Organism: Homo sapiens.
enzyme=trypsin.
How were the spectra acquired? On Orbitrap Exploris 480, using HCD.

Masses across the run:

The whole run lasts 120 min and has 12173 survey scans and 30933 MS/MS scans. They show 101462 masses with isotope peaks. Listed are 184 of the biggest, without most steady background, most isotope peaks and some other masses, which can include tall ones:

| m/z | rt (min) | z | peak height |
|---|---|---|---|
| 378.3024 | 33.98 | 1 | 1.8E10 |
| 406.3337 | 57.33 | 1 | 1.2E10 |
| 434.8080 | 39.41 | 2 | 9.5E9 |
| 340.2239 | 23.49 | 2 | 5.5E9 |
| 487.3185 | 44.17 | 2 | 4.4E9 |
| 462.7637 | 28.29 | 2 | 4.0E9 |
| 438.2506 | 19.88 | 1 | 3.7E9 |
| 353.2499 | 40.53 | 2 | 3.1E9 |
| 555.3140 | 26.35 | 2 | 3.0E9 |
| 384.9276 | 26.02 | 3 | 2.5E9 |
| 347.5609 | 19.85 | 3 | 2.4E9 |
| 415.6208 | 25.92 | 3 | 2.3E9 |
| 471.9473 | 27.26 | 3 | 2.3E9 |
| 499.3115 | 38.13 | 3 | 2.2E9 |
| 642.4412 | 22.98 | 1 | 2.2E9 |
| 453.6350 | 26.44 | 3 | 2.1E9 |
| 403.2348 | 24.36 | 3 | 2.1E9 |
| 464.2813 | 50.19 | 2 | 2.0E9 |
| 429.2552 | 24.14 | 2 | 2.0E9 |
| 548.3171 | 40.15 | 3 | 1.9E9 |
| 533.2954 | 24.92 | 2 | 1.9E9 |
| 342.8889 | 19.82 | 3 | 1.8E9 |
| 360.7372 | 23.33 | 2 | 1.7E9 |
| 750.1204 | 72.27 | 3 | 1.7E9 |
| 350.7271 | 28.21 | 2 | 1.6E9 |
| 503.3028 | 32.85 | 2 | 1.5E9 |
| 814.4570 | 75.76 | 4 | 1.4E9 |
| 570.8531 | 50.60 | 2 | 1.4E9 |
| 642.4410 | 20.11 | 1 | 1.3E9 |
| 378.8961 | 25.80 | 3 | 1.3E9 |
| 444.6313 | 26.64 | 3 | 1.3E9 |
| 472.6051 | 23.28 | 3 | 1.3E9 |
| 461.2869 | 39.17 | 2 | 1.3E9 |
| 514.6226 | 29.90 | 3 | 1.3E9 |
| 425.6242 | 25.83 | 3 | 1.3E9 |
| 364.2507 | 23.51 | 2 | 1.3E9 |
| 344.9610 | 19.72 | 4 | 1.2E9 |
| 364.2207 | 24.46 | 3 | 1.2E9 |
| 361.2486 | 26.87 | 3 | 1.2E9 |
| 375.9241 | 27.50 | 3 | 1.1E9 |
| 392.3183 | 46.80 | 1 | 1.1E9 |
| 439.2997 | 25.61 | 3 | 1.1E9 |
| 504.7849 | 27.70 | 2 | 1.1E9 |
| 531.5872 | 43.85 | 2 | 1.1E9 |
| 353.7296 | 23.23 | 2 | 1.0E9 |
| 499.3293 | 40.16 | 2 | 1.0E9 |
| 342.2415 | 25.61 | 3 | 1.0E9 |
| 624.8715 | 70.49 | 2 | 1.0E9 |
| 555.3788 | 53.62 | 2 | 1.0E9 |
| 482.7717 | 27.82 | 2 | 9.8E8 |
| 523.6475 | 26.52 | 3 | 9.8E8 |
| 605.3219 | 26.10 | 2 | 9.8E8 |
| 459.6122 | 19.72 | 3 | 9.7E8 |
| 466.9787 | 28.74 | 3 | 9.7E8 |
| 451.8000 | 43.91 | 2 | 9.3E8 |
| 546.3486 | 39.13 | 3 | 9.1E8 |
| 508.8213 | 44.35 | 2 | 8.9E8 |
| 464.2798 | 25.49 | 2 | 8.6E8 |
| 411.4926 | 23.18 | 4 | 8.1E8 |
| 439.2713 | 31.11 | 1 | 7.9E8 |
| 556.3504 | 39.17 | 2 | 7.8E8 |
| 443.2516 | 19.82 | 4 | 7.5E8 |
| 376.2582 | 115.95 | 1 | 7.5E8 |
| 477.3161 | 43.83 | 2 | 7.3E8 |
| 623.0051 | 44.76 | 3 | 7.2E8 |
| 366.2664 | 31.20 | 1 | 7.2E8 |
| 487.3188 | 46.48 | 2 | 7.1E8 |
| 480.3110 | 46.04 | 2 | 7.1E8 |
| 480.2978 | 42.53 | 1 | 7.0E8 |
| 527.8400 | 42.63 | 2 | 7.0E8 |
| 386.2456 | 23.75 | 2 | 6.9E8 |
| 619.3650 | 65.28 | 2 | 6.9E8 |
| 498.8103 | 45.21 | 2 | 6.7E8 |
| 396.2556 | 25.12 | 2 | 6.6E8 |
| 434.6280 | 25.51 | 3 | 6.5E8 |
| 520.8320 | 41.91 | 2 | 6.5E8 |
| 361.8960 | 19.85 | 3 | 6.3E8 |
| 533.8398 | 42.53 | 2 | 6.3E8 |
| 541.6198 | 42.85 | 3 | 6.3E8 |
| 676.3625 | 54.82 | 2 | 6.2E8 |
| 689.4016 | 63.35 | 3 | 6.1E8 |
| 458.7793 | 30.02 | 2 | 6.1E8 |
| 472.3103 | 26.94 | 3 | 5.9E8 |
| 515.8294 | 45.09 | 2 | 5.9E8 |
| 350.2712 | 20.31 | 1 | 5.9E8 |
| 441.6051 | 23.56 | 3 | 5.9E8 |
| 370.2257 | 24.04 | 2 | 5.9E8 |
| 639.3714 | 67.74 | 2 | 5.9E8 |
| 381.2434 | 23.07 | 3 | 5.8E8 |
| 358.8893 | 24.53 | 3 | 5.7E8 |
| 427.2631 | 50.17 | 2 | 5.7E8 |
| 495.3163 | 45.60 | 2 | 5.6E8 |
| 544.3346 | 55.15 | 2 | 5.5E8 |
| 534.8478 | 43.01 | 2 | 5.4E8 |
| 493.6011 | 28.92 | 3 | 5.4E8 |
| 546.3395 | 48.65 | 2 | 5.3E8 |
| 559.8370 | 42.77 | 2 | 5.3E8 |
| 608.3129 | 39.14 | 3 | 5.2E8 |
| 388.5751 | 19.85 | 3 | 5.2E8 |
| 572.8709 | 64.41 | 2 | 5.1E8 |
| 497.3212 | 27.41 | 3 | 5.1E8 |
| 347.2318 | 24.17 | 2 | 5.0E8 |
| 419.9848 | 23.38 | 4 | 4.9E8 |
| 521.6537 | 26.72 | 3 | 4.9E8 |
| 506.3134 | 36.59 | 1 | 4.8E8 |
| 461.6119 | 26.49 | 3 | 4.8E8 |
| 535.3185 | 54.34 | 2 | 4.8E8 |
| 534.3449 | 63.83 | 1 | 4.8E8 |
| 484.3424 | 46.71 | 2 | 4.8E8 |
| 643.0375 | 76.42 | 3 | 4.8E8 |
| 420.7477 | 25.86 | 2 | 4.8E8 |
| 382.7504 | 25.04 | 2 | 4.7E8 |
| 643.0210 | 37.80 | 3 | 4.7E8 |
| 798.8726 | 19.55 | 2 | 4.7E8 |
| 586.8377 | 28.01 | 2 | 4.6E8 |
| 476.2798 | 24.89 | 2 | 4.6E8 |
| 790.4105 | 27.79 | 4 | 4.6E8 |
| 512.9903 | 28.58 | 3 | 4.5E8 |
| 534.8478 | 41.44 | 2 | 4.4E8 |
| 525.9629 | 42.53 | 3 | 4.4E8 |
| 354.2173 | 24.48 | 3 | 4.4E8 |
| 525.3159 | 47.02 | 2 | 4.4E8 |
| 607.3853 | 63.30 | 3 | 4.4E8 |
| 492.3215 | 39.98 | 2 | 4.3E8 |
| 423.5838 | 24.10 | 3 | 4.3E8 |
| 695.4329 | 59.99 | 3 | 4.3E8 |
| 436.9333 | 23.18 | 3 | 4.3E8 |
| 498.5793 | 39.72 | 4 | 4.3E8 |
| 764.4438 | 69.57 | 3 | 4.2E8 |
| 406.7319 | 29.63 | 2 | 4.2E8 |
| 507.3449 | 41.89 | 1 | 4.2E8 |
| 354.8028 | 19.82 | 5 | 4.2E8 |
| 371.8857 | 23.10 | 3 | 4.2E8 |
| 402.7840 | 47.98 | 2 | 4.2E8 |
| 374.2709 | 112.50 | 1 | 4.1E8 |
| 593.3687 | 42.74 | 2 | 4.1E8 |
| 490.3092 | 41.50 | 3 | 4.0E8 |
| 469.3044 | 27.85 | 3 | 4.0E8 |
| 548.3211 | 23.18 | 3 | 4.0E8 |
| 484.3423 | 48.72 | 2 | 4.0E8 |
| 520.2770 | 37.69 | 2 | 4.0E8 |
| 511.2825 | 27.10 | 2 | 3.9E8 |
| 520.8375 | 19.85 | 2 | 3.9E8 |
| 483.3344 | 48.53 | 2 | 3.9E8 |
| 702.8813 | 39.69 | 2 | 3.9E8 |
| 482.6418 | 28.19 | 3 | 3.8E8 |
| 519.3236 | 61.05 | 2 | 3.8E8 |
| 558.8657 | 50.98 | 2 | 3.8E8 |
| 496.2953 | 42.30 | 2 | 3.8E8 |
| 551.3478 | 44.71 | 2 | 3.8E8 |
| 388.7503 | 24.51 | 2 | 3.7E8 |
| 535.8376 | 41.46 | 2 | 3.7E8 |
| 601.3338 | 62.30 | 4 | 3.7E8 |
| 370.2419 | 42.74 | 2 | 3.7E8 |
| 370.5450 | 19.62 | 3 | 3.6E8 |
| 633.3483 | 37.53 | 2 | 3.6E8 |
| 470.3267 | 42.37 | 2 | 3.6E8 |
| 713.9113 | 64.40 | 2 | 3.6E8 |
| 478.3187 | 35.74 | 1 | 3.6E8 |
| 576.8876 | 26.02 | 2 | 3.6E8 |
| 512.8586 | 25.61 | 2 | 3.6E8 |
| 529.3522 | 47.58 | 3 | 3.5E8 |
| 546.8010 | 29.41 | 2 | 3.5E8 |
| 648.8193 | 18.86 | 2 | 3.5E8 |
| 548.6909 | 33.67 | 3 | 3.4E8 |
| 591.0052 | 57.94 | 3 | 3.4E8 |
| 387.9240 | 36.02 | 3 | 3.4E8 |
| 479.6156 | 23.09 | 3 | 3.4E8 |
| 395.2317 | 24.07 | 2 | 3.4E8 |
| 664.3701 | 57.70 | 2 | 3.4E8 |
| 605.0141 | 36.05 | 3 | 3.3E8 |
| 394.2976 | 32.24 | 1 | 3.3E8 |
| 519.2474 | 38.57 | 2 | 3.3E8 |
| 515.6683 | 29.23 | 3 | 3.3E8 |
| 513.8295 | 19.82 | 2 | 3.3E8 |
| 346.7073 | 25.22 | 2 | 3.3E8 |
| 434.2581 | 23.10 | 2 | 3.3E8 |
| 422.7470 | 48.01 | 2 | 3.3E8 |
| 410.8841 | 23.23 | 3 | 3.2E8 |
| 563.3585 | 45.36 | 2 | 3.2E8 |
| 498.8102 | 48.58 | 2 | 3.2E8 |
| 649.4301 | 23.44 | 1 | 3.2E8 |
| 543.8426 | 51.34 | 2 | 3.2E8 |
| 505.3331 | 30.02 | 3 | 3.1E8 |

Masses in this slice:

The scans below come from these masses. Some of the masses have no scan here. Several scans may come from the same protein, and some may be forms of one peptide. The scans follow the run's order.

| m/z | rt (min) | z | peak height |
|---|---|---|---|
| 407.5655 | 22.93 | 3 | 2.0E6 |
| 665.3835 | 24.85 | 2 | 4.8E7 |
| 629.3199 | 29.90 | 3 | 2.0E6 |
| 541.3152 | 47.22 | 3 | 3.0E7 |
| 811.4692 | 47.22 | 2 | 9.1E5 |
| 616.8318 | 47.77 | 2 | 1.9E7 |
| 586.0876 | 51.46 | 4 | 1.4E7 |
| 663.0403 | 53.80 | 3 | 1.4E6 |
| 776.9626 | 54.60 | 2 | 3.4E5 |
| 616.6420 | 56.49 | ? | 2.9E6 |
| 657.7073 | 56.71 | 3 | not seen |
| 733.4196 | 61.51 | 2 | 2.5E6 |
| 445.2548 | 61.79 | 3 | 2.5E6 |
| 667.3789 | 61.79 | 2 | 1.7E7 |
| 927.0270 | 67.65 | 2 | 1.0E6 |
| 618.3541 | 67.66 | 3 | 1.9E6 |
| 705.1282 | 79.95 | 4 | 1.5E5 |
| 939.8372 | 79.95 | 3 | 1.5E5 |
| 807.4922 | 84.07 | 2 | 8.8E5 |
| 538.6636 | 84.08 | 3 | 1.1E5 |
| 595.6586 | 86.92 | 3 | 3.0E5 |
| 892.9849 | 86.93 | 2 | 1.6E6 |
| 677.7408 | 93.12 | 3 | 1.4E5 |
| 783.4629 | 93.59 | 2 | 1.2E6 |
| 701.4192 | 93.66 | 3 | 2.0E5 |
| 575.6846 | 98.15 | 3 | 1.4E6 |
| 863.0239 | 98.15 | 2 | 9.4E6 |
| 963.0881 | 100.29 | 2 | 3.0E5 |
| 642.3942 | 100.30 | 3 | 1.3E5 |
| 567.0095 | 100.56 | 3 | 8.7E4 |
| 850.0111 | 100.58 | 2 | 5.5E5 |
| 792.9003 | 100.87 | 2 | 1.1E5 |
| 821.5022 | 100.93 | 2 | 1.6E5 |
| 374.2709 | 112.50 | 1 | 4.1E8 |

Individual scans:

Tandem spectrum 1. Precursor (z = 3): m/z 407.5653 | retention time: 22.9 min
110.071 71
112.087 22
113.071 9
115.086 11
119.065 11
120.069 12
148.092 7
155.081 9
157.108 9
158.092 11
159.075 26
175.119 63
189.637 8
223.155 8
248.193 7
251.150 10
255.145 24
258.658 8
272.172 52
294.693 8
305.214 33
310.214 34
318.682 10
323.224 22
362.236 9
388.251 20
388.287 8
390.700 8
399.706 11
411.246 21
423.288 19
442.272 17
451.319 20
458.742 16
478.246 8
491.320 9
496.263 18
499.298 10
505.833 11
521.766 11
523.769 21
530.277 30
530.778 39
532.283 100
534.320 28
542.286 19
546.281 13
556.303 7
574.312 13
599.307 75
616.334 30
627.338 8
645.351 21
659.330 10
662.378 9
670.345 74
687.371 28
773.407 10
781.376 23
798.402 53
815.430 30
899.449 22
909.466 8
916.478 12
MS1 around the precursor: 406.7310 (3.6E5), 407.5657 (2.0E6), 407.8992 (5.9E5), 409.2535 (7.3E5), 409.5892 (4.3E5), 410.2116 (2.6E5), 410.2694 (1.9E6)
Sequence: (tmtpro)-TQAGMRPR [99%]
Assignments: imm. R-NH3 at 112.087, y1-H2O at 157.108, y1-NH3 at 158.092, y1 at 175.119, y2-NH3 at 255.145, y2 at 272.172, cleaved tag at 305.214, y7-NH3^2 at 399.706, y3-NH3 at 411.246, b2 at 534.320, y4-NH3 at 542.286, y5-NH3 at 599.307, y5 at 616.334, b4-NH3 at 645.351, b4 at 662.378, y6-NH3 at 670.345, y6 at 687.371, y7-NH3 at 798.402, y7 at 815.430

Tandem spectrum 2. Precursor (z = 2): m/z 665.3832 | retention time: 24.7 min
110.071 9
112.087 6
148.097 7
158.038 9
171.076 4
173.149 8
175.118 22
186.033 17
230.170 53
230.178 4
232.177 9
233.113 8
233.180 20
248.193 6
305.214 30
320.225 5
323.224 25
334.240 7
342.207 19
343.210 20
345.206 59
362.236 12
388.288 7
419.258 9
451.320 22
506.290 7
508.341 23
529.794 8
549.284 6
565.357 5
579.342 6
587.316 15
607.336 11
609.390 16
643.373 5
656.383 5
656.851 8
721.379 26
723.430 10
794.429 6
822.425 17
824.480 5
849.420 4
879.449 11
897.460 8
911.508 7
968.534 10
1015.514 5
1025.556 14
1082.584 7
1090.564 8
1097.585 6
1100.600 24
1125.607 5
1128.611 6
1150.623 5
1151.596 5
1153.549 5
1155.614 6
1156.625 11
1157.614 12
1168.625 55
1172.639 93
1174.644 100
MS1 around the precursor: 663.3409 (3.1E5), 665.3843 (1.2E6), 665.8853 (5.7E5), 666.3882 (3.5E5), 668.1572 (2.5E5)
Sequence: (tmtpro)-GGSTNTGK(tmtpro) [99%]
Assignments: cleaved tag at 305.214, a1 at 334.240, b1 at 362.236, b2 at 419.258, y1 at 451.320, b3 at 506.290, y2 at 508.341, a4 at 579.342, b4 at 607.336, y3 at 609.390, precursor-H2O^2 at 656.383, b5 at 721.379, y4 at 723.430, a6 at 794.429, b6 at 822.425, y5 at 824.480, b7 at 879.449, y6 at 911.508, y7 at 968.534

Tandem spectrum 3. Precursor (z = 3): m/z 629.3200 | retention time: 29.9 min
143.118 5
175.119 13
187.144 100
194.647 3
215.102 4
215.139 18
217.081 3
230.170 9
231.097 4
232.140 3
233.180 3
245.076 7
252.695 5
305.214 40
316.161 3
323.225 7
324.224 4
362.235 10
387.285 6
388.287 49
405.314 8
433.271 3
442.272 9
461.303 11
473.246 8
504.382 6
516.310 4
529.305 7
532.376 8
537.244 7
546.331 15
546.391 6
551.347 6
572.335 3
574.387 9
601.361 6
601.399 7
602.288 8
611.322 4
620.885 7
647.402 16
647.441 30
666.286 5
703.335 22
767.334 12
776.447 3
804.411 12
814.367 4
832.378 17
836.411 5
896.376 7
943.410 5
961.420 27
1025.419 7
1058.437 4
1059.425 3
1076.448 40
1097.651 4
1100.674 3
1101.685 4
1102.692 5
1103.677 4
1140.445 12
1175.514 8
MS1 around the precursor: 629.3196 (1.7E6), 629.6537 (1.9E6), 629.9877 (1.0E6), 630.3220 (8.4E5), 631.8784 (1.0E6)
Sequence: TLK(tmtpro)VDEETENTM(ox)R [99%]
Assignments: y1 at 175.119, a2 at 187.144, b2 at 215.139, cleaved tag at 305.214, b3^2 at 324.224, y4-CH4SO at 473.246, y4 at 537.244, y5-CH4SO at 602.288, int. K(tmtpro)VD at 647.402, b3 at 647.441, y5 at 666.286, y6-CH4SO at 703.335, y6 at 767.334, int. K(tmtpro)VDE at 776.447, y11-CH4SO^2 at 804.411, y7-CH4SO at 832.378, y11^2 at 836.411, y7 at 896.376, y8-CH4SO at 961.420, y8 at 1025.419, y9-CH4SO at 1076.448, y9 at 1140.445, y10-CH4SO at 1175.514

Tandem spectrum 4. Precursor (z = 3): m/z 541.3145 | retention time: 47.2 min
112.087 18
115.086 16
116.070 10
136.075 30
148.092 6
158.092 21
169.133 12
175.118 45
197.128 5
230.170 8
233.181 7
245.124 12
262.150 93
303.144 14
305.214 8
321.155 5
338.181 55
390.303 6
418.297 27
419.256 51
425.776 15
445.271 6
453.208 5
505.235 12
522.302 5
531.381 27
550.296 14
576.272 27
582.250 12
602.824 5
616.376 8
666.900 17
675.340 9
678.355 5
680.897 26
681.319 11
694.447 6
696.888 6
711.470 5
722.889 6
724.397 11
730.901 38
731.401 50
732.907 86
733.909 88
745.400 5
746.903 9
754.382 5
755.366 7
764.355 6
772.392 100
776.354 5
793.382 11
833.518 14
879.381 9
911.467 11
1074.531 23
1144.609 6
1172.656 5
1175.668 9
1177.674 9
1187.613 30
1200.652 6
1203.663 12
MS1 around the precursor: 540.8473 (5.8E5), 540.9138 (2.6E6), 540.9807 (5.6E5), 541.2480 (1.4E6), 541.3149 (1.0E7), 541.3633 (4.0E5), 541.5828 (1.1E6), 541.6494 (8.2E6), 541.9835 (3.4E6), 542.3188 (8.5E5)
Sequence: (tmtpro)-IIYRPVAGGESR [99%]
Assignments: imm. R-NH3 at 112.087, imm. Y at 136.075, y1-NH3 at 158.092, int. PV-CO at 169.133, y1 at 175.118, int. PV at 197.128, y2-NH3 at 245.124, y2 at 262.150, cleaved tag at 305.214, a1 at 390.303, b1 at 418.297, b4^2 at 425.776, y5 at 505.235, b2 at 531.381, y6 at 576.272, y11^2 at 602.824, b9^2 at 616.376, y7 at 675.340, b10^2 at 680.897, b3 at 694.447, y8-H2O at 754.382, y8-NH3 at 755.366, y8 at 772.392, b4-NH3 at 833.518, y9-NH3 at 911.467, y10-NH3 at 1074.531, y11-NH3 at 1187.613

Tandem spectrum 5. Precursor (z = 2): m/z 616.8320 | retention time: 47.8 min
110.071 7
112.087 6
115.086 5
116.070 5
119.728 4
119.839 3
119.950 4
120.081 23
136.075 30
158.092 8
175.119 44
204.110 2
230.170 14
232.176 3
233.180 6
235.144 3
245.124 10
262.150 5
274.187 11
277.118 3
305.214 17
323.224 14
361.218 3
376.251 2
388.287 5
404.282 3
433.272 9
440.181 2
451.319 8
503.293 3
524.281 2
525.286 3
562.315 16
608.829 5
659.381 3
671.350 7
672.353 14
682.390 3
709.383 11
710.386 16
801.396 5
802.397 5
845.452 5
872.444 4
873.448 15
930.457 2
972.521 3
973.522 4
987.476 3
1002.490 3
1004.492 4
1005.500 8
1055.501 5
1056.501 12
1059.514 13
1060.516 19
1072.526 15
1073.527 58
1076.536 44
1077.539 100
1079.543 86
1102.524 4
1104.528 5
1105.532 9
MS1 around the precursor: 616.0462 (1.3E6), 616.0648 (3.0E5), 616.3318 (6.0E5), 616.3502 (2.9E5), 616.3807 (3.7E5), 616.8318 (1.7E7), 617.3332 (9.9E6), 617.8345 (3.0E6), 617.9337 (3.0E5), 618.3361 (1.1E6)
Sequence: (tmtpro)-QEFYVSR [99%]
Assignments: imm. R-NH3 at 112.087, imm. F at 120.081, imm. Y at 136.075, y1-NH3 at 158.092, y1 at 175.119, y2-NH3 at 245.124, y2 at 262.150, cleaved tag at 305.214, y3 at 361.218, b1 at 433.272, int. EFY at 440.181, y4 at 524.281, b2 at 562.315, y5 at 671.350, b3 at 709.383, b4 at 872.444

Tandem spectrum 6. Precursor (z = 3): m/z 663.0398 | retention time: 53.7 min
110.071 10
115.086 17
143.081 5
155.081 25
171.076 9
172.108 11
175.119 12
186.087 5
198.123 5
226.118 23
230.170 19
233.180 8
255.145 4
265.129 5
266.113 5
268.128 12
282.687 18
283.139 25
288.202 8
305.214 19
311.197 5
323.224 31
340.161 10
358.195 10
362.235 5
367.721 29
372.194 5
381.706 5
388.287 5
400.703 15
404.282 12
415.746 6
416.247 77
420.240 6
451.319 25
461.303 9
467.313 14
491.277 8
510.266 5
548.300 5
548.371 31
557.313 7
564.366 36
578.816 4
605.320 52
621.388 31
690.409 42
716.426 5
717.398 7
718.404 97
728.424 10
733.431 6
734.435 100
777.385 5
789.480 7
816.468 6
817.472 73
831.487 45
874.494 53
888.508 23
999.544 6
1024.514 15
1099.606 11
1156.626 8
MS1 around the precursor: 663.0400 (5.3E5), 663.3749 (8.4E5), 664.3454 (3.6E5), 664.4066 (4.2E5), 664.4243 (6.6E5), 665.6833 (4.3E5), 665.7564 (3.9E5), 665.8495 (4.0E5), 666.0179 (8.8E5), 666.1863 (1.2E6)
Sequence: (tmtpro)-GEGGIVGPQGPP(ox)GP(ox)K(tmtpro) [90%]
Assignments: int. P(ox)G-CO at 143.081, int. GP at 155.081, int. P(ox)G at 171.076, int. QG at 186.087, int. PQ-CO at 198.123, int. PQ at 226.118, int. GPP(ox) at 268.128, y2^2 at 282.687, int. GPQ at 283.139, cleaved tag at 305.214, y3^2 at 311.197, int. GPQG at 340.161, b1 at 362.235, y4^2 at 367.721, y5^2 at 416.247, y1 at 451.319, b2 at 491.277, b3 at 548.300, y8^2 at 557.313, y2 at 564.366, b4 at 605.320, y3 at 621.388, a5 at 690.409, y4-H2O at 716.426, b5 at 718.404, y4 at 734.435, a6 at 789.480, b6 at 817.472, y5 at 831.487, b7 at 874.494, y6 at 888.508, y7-NH3 at 999.544, b9 at 1099.606, b10 at 1156.626

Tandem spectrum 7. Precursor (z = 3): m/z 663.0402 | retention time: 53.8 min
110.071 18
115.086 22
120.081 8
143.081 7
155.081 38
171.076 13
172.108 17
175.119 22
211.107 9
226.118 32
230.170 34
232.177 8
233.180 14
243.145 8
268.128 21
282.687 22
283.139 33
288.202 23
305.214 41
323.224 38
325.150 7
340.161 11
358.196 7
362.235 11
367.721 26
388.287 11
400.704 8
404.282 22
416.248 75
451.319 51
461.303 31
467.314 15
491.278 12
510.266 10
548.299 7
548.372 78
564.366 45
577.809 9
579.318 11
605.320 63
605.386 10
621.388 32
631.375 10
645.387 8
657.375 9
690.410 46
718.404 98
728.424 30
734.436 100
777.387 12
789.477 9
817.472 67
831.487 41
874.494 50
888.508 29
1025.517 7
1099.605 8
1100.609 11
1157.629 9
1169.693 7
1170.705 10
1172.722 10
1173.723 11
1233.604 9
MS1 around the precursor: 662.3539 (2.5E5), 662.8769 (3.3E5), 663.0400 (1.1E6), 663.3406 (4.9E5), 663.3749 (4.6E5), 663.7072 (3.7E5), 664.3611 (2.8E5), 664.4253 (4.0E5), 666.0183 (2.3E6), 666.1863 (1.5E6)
Same precursor as scan 6 and at about the same time. Shared peaks include scan 6's y2, y2^2, y3, y4, y4^2, y5, y5^2 and y6.
Sequence: (tmtpro)-GEGGIVGPQGPP(ox)GP(ox)K(tmtpro) [90%]
Assignments: int. P(ox)G-CO at 143.081, int. GP at 155.081, int. P(ox)G at 171.076, int. PP(ox) at 211.107, int. PQ at 226.118, int. GPP(ox) at 268.128, y2^2 at 282.687, int. GPQ at 283.139, cleaved tag at 305.214, int. GPP(ox)G at 325.150, int. GPQG at 340.161, b1 at 362.235, y4^2 at 367.721, y5^2 at 416.248, y1 at 451.319, b2 at 491.278, b3 at 548.299, y2 at 564.366, b4 at 605.320, y3 at 621.388, a5 at 690.410, b5 at 718.404, y4 at 734.436, a6 at 789.477, b6 at 817.472, y5 at 831.487, b7 at 874.494, y6 at 888.508, b9 at 1099.605, b9 isotope at 1100.609

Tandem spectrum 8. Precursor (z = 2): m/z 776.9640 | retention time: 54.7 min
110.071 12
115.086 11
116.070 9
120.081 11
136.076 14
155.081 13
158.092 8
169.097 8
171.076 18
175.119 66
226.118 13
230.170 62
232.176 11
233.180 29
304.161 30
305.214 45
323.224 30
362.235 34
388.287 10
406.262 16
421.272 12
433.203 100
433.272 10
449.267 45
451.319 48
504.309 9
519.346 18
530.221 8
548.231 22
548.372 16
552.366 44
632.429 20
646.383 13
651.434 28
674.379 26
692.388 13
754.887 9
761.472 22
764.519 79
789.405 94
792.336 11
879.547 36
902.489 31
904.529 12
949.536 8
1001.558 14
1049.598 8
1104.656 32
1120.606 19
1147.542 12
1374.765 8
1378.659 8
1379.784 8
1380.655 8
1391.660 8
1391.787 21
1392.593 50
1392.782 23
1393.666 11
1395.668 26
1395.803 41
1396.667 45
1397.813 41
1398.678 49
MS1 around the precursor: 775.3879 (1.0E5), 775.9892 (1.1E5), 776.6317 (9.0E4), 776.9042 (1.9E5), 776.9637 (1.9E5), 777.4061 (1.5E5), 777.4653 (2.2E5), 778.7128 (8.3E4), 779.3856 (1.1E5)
Sequence: (tmtpro)-GSPQDLVTK(tmtpro) [99%]
Assignments: cleaved tag at 305.214, b1 at 362.235, a2 at 421.272, b2 at 449.267, y1 at 451.319, y6^2 at 504.309, y2 at 552.366, a4 at 646.383, y3 at 651.434, b4 at 674.379, y4 at 764.519, b5 at 789.405, y5 at 879.547, b6 at 902.489, b7 at 1001.558, y7 at 1104.656

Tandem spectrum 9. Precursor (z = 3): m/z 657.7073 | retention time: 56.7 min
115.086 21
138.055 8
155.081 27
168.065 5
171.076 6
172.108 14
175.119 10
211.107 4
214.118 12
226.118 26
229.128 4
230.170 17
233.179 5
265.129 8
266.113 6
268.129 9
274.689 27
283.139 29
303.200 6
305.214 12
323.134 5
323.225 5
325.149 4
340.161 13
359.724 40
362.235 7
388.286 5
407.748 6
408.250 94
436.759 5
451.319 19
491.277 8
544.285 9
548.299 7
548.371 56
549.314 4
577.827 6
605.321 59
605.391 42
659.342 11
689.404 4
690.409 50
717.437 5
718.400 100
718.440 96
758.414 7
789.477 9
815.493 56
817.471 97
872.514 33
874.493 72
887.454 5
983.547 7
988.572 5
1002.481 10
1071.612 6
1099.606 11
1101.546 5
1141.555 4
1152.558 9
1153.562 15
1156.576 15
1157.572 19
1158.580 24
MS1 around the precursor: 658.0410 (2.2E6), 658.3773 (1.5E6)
Against scan 6, the neutral mass is about 16.00 Da lighter. Shared peaks include scan 6's b2, b3, b4, b5, b6, b7, b9 and y1. Moved by the same mass, divided by the ion's charge: scan 6's y2 to 548.371, y2^2 to 274.689, y3 to 605.391, y3^2 to 303.200, y4 to 718.440.
Sequence: (tmtpro)-GEGGIVGPQGPP(ox)GPK(tmtpro) [90%]
Assignments: int. GP at 155.081, int. P(ox)G at 171.076, int. PP(ox) at 211.107, int. PQ at 226.118, int. GPP(ox) at 268.129, y2^2 at 274.689, int. GPQ at 283.139, y3^2 at 303.200, cleaved tag at 305.214, int. GPP(ox)G at 325.149, int. GPQG at 340.161, y4^2 at 359.724, b1 at 362.235, y5^2 at 408.250, y6^2 at 436.759, y1 at 451.319, b2 at 491.277, b3 at 548.299, y2 at 548.371, y8^2 at 549.314, y9^2 at 577.827, b4 at 605.321, y3 at 605.391, a5 at 690.409, b5 at 718.400, y4 at 718.440, a6 at 789.477, y5 at 815.493, b6 at 817.471, y6 at 872.514, b7 at 874.493, y7-NH3 at 983.547, a9 at 1071.612, b9 at 1099.606

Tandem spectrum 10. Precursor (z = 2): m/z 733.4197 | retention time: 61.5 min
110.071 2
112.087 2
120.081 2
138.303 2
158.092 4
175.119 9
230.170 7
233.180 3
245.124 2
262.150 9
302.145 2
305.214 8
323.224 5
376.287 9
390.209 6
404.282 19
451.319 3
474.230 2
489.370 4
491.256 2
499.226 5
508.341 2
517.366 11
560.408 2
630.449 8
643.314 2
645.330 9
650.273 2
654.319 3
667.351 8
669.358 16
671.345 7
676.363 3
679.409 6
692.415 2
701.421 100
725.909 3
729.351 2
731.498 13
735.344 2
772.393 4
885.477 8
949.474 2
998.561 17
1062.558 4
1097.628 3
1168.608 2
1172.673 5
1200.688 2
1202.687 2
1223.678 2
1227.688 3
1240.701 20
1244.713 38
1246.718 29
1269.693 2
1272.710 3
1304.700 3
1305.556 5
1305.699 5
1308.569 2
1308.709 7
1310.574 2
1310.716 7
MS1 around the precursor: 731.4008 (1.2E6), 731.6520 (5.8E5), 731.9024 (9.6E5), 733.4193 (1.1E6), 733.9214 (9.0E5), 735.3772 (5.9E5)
Sequence: (tmtpro)-VILTPM(ox)TAGSR [99%]
Assignments: imm. R-NH3 at 112.087, y1-NH3 at 158.092, y1 at 175.119, y2-NH3 at 245.124, y2 at 262.150, y3-NH3 at 302.145, cleaved tag at 305.214, a1 at 376.287, y4 at 390.209, b1 at 404.282, y5-NH3 at 474.230, a2 at 489.370, y5 at 491.256, b2 at 517.366, b3 at 630.449, y7-CH4SO at 671.345, precursor-CH4SO^2 at 701.421, b4 at 731.498, y7 at 735.344, y8-CH4SO at 772.393, y9-CH4SO at 885.477, y9 at 949.474, y10-CH4SO at 998.561, y10 at 1062.558

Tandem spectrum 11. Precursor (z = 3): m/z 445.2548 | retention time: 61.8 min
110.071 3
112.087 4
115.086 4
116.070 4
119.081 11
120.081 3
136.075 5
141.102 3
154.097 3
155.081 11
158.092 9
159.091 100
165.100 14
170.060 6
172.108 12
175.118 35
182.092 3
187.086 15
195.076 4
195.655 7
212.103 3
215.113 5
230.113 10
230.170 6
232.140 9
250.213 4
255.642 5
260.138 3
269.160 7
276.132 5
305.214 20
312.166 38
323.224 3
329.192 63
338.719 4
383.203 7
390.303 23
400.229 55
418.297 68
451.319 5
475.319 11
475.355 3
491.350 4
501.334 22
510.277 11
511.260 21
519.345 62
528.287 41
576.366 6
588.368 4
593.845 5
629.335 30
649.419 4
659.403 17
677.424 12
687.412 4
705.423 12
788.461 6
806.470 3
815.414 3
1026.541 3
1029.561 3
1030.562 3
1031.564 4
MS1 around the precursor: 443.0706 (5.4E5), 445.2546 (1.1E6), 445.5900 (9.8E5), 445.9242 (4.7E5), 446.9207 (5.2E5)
Sequence: (tmtpro)-ITWTQAPGR [99%]
Assignments: imm. R-NH3 at 112.087, int. PG at 155.081, y1-NH3 at 158.092, imm. W at 159.091, y3^2 at 165.100, y1 at 175.118, int. TQ-H2O at 212.103, y2-NH3 at 215.113, int. TQ at 230.113, y2 at 232.140, cleaved tag at 305.214, y3-NH3 at 312.166, y3 at 329.192, y4-NH3 at 383.203, a1 at 390.303, y4 at 400.229, b1 at 418.297, a2 at 491.350, b2-H2O at 501.334, y5-NH3 at 511.260, b2 at 519.345, y5 at 528.287, y6 at 629.335, a3 at 677.424, b3-H2O at 687.412, b3 at 705.423, b4-H2O at 788.461, b4 at 806.470, y7 at 815.414

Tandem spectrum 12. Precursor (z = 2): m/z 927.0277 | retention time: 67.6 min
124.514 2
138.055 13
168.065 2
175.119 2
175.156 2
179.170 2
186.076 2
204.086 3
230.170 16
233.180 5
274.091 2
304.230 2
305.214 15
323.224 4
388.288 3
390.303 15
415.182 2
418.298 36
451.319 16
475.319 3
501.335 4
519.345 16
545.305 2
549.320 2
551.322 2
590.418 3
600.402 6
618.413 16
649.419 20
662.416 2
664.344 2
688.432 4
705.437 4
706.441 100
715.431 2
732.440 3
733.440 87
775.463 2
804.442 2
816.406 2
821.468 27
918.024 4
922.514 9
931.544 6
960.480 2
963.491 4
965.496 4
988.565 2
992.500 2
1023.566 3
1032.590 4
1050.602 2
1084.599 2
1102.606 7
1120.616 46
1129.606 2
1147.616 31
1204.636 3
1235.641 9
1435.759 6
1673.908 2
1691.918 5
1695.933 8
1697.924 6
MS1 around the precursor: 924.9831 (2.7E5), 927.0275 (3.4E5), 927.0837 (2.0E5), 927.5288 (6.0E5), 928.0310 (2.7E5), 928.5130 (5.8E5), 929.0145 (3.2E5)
Sequence: (tmtpro)-ITVDPTTDGPTK(tmtpro) [99%]
Assignments: cleaved tag at 305.214, a1 at 390.303, int. DPTT at 415.182, b1 at 418.298, y1 at 451.319, b2-H2O at 501.335, b2 at 519.345, a3 at 590.418, b3-H2O at 600.402, b3 at 618.413, y3 at 649.419, y4-H2O at 688.432, y4 at 706.441, b4-H2O at 715.431, b4 at 733.440, y5-NH3 at 804.442, y5 at 821.468, precursor-H2O^2 at 918.024, y6 at 922.514, b6 at 931.544, y7 at 1023.566, b7 at 1032.590, y8-H2O at 1102.606, y8 at 1120.616, b8-H2O at 1129.606, b8 at 1147.616, b9 at 1204.636, y9 at 1235.641, y11 at 1435.759

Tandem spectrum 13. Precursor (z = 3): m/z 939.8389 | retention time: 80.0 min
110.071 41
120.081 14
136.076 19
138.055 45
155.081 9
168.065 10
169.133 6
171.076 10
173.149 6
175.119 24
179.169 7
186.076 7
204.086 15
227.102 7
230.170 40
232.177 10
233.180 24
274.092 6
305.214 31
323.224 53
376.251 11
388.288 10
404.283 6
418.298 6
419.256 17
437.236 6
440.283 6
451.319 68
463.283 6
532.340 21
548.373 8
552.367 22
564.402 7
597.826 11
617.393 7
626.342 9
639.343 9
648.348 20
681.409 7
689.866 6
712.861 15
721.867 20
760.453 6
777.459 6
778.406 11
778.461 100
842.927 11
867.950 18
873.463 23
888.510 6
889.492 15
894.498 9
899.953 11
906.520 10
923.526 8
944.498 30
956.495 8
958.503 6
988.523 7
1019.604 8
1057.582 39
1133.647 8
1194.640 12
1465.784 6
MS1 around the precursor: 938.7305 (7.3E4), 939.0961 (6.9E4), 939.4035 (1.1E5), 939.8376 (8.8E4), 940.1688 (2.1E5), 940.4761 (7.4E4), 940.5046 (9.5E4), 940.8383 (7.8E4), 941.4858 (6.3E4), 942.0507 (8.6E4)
Sequence: (tmtpro)-NLPEDAIHTM(ox)IENLQPETK(tmtpro) [99%]
Assignments: imm. H at 110.071, int. PE at 227.102, cleaved tag at 305.214, b1 at 419.256, y1 at 451.319, b2 at 532.340, y2 at 552.367, b8^2 at 597.826, b9-H2O^2 at 639.343, b9^2 at 648.348, y3 at 681.409, b10-H2O^2 at 712.861, b10^2 at 721.867, y4-H2O at 760.453, b11^2 at 778.406, y4 at 778.461, b12^2 at 842.927, b5 at 873.463, y5-H2O at 888.510, y5-NH3 at 889.492, b13^2 at 899.953, y5 at 906.520, b6 at 944.498, b14^2 at 956.495, y6 at 1019.604, b7 at 1057.582, y7 at 1133.647, b8 at 1194.640

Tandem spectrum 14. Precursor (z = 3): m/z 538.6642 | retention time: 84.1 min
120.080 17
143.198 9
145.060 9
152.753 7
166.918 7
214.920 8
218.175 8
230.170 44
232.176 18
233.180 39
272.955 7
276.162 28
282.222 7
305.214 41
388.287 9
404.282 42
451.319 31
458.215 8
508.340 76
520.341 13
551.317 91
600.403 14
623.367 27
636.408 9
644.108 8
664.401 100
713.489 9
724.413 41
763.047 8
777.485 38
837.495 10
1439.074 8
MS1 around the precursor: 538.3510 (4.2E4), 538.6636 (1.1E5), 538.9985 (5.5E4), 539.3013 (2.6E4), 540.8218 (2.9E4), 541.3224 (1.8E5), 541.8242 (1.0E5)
Sequence: (tmtpro)-VM(ox)ILITDGK(tmtpro) [99%]
Assignments: cleaved tag at 305.214, b1 at 404.282, y1 at 451.319, y2 at 508.340, b2 at 551.317, b3-CH4SO at 600.403, y3 at 623.367, a3 at 636.408, b3 at 664.401, b4-CH4SO at 713.489, y4 at 724.413, b4 at 777.485, y5 at 837.495

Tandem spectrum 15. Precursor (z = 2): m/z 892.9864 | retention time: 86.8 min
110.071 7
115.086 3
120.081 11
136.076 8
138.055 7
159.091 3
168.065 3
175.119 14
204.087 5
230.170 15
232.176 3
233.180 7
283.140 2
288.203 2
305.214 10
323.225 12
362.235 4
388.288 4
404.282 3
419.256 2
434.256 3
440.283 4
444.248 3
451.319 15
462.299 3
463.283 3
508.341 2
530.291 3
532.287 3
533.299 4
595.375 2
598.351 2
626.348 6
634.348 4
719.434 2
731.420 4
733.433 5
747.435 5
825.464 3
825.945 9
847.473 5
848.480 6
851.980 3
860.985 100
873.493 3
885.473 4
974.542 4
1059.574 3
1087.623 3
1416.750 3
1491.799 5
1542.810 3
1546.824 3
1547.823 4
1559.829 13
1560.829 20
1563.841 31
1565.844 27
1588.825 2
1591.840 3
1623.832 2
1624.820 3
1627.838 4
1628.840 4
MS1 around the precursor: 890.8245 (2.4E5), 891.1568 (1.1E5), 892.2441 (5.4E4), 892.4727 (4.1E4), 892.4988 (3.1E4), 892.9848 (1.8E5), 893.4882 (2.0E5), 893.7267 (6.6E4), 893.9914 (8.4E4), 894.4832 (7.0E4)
Sequence: (tmtpro)-GGNTLTGM(ox)ALNFIR [90%]
Assignments: imm. F at 120.081, y1 at 175.119, y2 at 288.203, cleaved tag at 305.214, b1 at 362.235, b2 at 419.256, y4-NH3 at 532.287, b3 at 533.299, b4 at 634.348, a5 at 719.434, y6 at 733.433, b5 at 747.435, b6 at 848.480, precursor-CH4SO^2 at 860.985, y8-CH4SO at 873.493, y9-CH4SO at 974.542, b9-CH4SO at 1059.574, y10-CH4SO at 1087.623

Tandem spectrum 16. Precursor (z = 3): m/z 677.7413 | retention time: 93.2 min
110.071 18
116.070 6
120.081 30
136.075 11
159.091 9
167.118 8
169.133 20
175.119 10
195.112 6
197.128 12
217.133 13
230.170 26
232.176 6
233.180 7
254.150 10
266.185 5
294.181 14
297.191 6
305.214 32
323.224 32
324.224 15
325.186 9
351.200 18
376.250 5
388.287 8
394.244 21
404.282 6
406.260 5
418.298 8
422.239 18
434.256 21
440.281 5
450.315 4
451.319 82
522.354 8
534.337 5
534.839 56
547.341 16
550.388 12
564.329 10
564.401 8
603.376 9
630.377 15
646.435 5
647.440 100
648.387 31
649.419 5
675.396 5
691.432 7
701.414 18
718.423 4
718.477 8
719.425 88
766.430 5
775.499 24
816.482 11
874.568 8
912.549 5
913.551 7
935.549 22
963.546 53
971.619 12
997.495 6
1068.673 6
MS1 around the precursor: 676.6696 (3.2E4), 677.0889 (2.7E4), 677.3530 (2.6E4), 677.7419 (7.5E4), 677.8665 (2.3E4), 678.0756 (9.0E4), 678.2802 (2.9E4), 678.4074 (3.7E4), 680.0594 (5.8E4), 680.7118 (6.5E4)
Sequence: (tmtpro)-ELTAPFPPVGAPVK(tmtpro) [99%]
Assignments: imm. F at 120.081, int. PP-CO at 167.118, int. PV-CO at 169.133, int. PP at 195.112, int. PV at 197.128, int. PVG at 254.150, int. PPV at 294.181, cleaved tag at 305.214, y3^2 at 324.224, int. PVGA at 325.186, int. PPVG at 351.200, a1 at 406.260, int. PPVGA at 422.239, b1 at 434.256, y1 at 451.319, y8^2 at 534.839, b2 at 547.341, y2 at 550.388, b3-H2O at 630.377, y3 at 647.440, b3 at 648.387, a4 at 691.432, b4-H2O at 701.414, y4 at 718.477, b4 at 719.425, y5 at 775.499, b5 at 816.482, y6 at 874.568, a6 at 935.549, b6 at 963.546, y7 at 971.619, y8 at 1068.673

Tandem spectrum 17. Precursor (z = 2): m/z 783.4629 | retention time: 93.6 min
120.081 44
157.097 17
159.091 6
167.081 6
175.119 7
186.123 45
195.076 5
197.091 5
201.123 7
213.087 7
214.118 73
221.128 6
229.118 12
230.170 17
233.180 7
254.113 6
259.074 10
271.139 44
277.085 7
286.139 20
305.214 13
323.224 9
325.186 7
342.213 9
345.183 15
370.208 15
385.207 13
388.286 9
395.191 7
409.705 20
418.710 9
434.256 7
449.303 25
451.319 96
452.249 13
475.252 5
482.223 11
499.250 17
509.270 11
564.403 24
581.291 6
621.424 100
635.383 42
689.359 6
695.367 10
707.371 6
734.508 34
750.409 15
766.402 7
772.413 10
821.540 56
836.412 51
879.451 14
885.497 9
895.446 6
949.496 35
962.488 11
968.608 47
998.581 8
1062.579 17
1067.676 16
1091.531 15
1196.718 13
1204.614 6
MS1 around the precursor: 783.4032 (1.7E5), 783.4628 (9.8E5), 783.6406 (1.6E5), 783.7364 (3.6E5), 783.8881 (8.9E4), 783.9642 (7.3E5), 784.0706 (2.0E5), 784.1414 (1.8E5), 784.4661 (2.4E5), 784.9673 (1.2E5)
Sequence: NVGVEVFSLGIK(tmtpro) [99%]
Assignments: imm. F at 120.081, int. VG at 157.097, a2 at 186.123, b2-NH3 at 197.091, int. SL at 201.123, b2 at 214.118, int. VE at 229.118, b3-NH3 at 254.113, b3 at 271.139, int. GVE at 286.139, cleaved tag at 305.214, a4 at 342.213, b4 at 370.208, int. VGVE at 385.207, y1 at 451.319, int. VEVF at 475.252, b5-NH3 at 482.223, b5 at 499.250, y2 at 564.403, b6-NH3 at 581.291, y3 at 621.424, y4 at 734.508, y5 at 821.540, y6 at 968.608, y7 at 1067.676, y8 at 1196.718

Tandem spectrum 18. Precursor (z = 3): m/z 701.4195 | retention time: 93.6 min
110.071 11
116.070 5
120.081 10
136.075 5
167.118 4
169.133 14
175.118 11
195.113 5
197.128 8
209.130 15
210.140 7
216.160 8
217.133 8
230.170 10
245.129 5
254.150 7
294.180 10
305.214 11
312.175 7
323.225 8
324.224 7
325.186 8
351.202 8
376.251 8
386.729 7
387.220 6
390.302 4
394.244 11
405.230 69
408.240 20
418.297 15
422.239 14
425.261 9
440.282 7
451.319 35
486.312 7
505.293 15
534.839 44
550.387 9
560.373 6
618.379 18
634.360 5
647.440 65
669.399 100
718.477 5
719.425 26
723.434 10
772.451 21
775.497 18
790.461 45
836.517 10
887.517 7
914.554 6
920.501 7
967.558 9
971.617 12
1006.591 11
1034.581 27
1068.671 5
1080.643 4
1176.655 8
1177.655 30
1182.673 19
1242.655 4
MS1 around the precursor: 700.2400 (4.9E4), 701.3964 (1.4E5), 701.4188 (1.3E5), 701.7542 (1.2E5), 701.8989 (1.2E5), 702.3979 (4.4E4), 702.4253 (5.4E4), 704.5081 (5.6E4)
Relative to scan 16, the neutral mass is about 71.03 Da heavier. Recurring here: that scan's y2, y3, y3^2, y4, y5, y7, y8 and y8^2. Shifted by that mass: scan 16's b1 to 505.293 (b2 here), b2 to 618.379 (b3 here), b3 to 719.425 (b4 here), b4 to 790.461 (b5 here), b5 to 887.517 (b6 here).
Sequence: (tmtpro)-AELTAPFPPVGAPVK(tmtpro) [99%]
Assignments: imm. F at 120.081, int. PP-CO at 167.118, int. PV-CO at 169.133, int. PP at 195.113, int. PV at 197.128, int. PF-CO at 217.133, int. PF at 245.129, int. PVG at 254.150, int. PPV at 294.180, cleaved tag at 305.214, y3^2 at 324.224, int. PVGA at 325.186, int. PPVG at 351.202, b1 at 376.251, int. PPVGA at 422.239, y1 at 451.319, y7^2 at 486.312, b2 at 505.293, y8^2 at 534.839, y2 at 550.387, b3 at 618.379, y3 at 647.440, y4 at 718.477, b4 at 719.425, b5-H2O at 772.451, y5 at 775.497, b5 at 790.461, b6 at 887.517, y7 at 971.617, a7 at 1006.591, b7 at 1034.581, y8 at 1068.671

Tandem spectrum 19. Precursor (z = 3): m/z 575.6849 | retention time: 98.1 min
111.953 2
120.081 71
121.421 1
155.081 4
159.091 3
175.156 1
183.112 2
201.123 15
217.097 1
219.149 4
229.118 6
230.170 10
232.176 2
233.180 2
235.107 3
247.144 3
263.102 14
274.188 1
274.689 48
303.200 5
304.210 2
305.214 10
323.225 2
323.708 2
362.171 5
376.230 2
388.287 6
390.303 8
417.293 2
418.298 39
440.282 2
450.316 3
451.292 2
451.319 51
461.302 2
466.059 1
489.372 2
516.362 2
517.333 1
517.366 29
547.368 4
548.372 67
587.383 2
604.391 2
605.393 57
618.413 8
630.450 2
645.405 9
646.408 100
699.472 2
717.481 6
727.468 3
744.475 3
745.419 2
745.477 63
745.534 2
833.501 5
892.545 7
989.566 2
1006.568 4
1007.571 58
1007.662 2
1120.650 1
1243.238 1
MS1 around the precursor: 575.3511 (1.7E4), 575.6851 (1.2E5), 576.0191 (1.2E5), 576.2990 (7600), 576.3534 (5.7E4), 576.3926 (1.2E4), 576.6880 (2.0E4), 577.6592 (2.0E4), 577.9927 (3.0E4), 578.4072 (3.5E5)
Sequence: (tmtpro)-IVEVFDIGPK(tmtpro) [99%]
Assignments: imm. F at 120.081, int. GP at 155.081, int. VE-CO at 201.123, int. VF-CO at 219.149, int. VE at 229.118, int. FD-CO at 235.107, int. VF at 247.144, int. FD at 263.102, y2^2 at 274.689, y3^2 at 303.200, cleaved tag at 305.214, int. VFD at 362.171, a1 at 390.303, b1 at 418.298, y1 at 451.319, a2 at 489.372, b2 at 517.366, y2 at 548.372, y3-H2O at 587.383, y3 at 605.393, a3 at 618.413, b3 at 646.408, a4 at 717.481, b4-H2O at 727.468, b4 at 745.477, y5 at 833.501, b5 at 892.545, b6-H2O at 989.566, b6 at 1007.571, b7 at 1120.650

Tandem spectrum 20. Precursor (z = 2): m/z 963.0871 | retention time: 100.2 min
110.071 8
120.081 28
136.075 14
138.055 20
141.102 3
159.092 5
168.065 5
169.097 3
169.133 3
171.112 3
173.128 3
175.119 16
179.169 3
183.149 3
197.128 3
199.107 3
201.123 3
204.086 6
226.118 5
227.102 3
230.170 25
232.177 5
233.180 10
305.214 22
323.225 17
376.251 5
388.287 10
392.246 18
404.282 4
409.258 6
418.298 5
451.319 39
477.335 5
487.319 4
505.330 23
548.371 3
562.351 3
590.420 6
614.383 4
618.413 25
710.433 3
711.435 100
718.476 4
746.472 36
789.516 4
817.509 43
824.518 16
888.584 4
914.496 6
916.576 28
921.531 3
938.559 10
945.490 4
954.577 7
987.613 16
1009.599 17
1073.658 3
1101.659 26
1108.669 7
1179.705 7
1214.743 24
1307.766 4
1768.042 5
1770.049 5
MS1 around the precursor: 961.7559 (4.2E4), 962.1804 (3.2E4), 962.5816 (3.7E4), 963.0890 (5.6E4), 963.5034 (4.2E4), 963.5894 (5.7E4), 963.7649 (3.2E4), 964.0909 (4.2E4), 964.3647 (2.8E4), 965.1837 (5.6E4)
Sequence: (tmtpro)-SLLQAVANLPYK(tmtpro) [99%]
Assignments: imm. Y at 136.075, int. AV at 171.112, cleaved tag at 305.214, b1 at 392.246, y1 at 451.319, a2 at 477.335, b2-H2O at 487.319, b2 at 505.330, a3 at 590.420, y2 at 614.383, b3 at 618.413, y3 at 711.435, a4 at 718.476, b4 at 746.472, a5 at 789.516, b5 at 817.509, y4 at 824.518, a6 at 888.584, b6 at 916.576, y5-NH3 at 921.531, y5 at 938.559, precursor-NH3^2 at 954.577, b7 at 987.613, y6 at 1009.599, a8 at 1073.658, b8 at 1101.659, y7 at 1108.669, y8 at 1179.705, b9 at 1214.743, y9 at 1307.766

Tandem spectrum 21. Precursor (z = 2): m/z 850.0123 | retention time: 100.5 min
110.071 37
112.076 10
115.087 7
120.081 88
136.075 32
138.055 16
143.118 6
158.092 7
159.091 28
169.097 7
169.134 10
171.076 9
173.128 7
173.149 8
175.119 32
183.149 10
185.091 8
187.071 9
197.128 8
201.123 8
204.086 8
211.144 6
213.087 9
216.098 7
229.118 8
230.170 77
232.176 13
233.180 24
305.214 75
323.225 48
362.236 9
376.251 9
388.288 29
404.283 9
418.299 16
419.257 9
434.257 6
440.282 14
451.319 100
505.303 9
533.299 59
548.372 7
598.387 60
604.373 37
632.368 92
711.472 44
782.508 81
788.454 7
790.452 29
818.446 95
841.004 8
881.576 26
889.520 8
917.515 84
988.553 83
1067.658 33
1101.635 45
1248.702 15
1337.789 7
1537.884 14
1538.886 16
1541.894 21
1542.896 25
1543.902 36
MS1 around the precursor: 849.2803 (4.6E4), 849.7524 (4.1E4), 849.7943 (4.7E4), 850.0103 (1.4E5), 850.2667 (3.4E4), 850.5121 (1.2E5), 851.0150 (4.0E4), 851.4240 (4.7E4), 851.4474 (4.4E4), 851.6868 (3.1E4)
Sequence: (tmtpro)-GGNVWVALFK(tmtpro) [99%]
Assignments: imm. F at 120.081, imm. W at 159.091, cleaved tag at 305.214, b1 at 362.236, b2 at 419.257, y1 at 451.319, a3 at 505.303, b3 at 533.299, y2 at 598.387, a4 at 604.373, b4 at 632.368, y3 at 711.472, y4 at 782.508, a5 at 790.452, b5 at 818.446, precursor-H2O^2 at 841.004, y5 at 881.576, a6 at 889.520, b6 at 917.515, b7 at 988.553, y6 at 1067.658, b8 at 1101.635, b9 at 1248.702, y9 at 1337.789

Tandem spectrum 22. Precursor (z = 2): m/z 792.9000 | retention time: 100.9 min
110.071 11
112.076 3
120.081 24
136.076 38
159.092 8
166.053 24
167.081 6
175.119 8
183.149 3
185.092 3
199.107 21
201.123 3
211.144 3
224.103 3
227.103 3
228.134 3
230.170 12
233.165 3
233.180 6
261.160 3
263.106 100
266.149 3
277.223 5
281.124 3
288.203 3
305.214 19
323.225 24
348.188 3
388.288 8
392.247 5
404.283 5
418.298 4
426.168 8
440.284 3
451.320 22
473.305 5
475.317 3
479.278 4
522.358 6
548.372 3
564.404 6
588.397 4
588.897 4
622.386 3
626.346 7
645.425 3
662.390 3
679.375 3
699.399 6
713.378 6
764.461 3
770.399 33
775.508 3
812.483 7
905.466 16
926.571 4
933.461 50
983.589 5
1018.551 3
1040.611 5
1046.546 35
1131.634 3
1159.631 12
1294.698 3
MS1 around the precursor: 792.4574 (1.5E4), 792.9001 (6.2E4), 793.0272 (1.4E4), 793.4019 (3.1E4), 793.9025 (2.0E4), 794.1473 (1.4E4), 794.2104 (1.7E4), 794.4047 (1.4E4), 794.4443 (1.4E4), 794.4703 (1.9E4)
Sequence: (tmtpro)-SSFSGYLLYPM(ox) [95%]
Assignments: imm. F at 120.081, imm. Y at 136.076, y1 at 166.053, y2-CH4SO at 199.107, y2 at 263.106, cleaved tag at 305.214, b1 at 392.247, y3 at 426.168, b2 at 479.278, b3 at 626.346, b4 at 713.378, b5 at 770.399, a6 at 905.466, b6 at 933.461, a7 at 1018.551, b7 at 1046.546, a8 at 1131.634, b8 at 1159.631

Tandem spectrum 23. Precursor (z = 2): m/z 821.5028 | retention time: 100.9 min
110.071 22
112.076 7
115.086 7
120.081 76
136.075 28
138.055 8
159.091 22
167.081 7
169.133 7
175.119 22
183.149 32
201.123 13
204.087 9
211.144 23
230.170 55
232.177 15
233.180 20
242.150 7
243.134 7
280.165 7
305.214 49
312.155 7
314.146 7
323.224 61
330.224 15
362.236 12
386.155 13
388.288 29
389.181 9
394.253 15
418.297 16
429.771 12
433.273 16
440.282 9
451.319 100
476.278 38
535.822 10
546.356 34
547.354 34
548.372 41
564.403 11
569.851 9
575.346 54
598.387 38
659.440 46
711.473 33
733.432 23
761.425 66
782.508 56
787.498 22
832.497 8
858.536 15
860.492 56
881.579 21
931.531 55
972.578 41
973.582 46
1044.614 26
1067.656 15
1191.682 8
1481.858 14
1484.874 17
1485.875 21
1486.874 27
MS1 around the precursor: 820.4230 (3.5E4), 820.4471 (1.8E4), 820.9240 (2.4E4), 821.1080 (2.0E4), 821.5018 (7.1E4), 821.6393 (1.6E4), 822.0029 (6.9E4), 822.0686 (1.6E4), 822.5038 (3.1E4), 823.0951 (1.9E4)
Compared with scan 21, this peptide measures about 57.02 Da lighter. Recurring here: scan 21's b1, y1, y2, y3, y4, y5 and y6. Shifted by that mass: scan 21's b3 to 476.278 (b2 here), b4 to 575.346 (b3 here), b5 to 761.425 (b4 here), b6 to 860.492 (b5 here), b7 to 931.531 (b6 here).
Sequence: (tmtpro)-GNVWVALFK(tmtpro) [99%]
Assignments: imm. F at 120.081, imm. W at 159.091, cleaved tag at 305.214, b1 at 362.236, y1 at 451.319, b2 at 476.278, a3 at 547.354, b3 at 575.346, y2 at 598.387, y3 at 711.473, a4 at 733.432, b4 at 761.425, y4 at 782.508, a5 at 832.497, b5 at 860.492, y5 at 881.579, b6 at 931.531, b7 at 1044.614, y6 at 1067.656, b8 at 1191.682

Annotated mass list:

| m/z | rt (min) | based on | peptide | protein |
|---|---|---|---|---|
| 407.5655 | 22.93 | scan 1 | (tmtpro)-TQAGMRPR | COL12A1 |
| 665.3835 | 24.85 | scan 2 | (tmtpro)-GGSTNTGK(tmtpro) | COL12A1 |
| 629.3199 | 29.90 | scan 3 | TLK(tmtpro)VDEETENTM(ox)R | COL12A1 |
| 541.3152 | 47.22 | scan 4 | (tmtpro)-IIYRPVAGGESR | COL12A1 |
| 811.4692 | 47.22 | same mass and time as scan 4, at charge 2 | (tmtpro)-IIYRPVAGGESR | COL12A1 |
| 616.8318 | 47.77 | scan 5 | (tmtpro)-QEFYVSR | COL12A1 |
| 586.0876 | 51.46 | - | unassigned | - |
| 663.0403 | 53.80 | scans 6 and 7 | (tmtpro)-GEGGIVGPQGPP(ox)GP(ox)K(tmtpro) | COL8A1 |
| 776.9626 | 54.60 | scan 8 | (tmtpro)-GSPQDLVTK(tmtpro) | COL12A1 |
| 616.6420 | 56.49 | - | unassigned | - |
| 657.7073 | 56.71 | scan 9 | (tmtpro)-GEGGIVGPQGPP(ox)GPK(tmtpro) | COL8A1 |
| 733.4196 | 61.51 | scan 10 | (tmtpro)-VILTPM(ox)TAGSR | COL12A1 |
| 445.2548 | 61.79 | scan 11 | (tmtpro)-ITWTQAPGR | COL12A1 |
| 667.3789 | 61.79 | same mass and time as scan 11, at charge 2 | (tmtpro)-ITWTQAPGR | COL12A1 |
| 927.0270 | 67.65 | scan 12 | (tmtpro)-ITVDPTTDGPTK(tmtpro) | COL12A1 |
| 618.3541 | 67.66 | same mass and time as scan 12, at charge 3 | (tmtpro)-ITVDPTTDGPTK(tmtpro) | COL12A1 |
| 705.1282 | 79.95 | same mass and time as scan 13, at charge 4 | (tmtpro)-NLPEDAIHTM(ox)IENLQPETK(tmtpro) | COL12A1 |
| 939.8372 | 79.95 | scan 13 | (tmtpro)-NLPEDAIHTM(ox)IENLQPETK(tmtpro) | COL12A1 |
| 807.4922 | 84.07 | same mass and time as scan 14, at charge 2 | (tmtpro)-VM(ox)ILITDGK(tmtpro) | COL12A1 |
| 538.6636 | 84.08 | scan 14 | (tmtpro)-VM(ox)ILITDGK(tmtpro) | COL12A1 |
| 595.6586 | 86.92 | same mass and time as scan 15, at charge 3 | (tmtpro)-GGNTLTGM(ox)ALNFIR | COL12A1 |
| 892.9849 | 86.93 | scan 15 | (tmtpro)-GGNTLTGM(ox)ALNFIR | COL12A1 |
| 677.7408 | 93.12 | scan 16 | (tmtpro)-ELTAPFPPVGAPVK(tmtpro) | COL8A1 |
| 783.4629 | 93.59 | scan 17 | NVGVEVFSLGIK(tmtpro) | COL12A1 |
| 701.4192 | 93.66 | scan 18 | (tmtpro)-AELTAPFPPVGAPVK(tmtpro) | COL8A1 |
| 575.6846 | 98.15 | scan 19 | (tmtpro)-IVEVFDIGPK(tmtpro) | COL12A1 |
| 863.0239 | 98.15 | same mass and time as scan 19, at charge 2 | (tmtpro)-IVEVFDIGPK(tmtpro) | COL12A1 |
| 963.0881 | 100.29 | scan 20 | (tmtpro)-SLLQAVANLPYK(tmtpro) | COL12A1 |
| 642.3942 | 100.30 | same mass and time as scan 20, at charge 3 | (tmtpro)-SLLQAVANLPYK(tmtpro) | COL12A1 |
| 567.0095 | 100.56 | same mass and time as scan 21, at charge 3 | (tmtpro)-GGNVWVALFK(tmtpro) | COL8A1 |
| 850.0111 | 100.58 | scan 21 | (tmtpro)-GGNVWVALFK(tmtpro) | COL8A1 |
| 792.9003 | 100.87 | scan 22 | (tmtpro)-SSFSGYLLYPM(ox) | COL8A1 |
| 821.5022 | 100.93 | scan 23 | (tmtpro)-GNVWVALFK(tmtpro) | COL8A1 |
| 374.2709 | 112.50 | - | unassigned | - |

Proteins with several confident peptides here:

- Scans 1, 2, 3, 4, 5, 8, 10, 11, 12, 13, 14, 15, 17, 19 and 20: 15 peptides of Collagen alpha-1(XII) chain (COL12A1, Q99715). These scans cover residues 57-68, 266-277, 366-376, 514-521, 544-552, 741-749, 755-766, 906-914, 952-970, 1001-1013, 1225-1234, 1261-1286, 1292-1299 and 1428-1434 of its 3063 residues.
- Scans 6, 7, 9, 16, 18, 21, 22 and 23: 6 peptides of Collagen alpha-1(VIII) chain (COL8A1, P27658). These scans cover residues 414-428, 620-634, 671-680 and 734-744 of its 744 residues.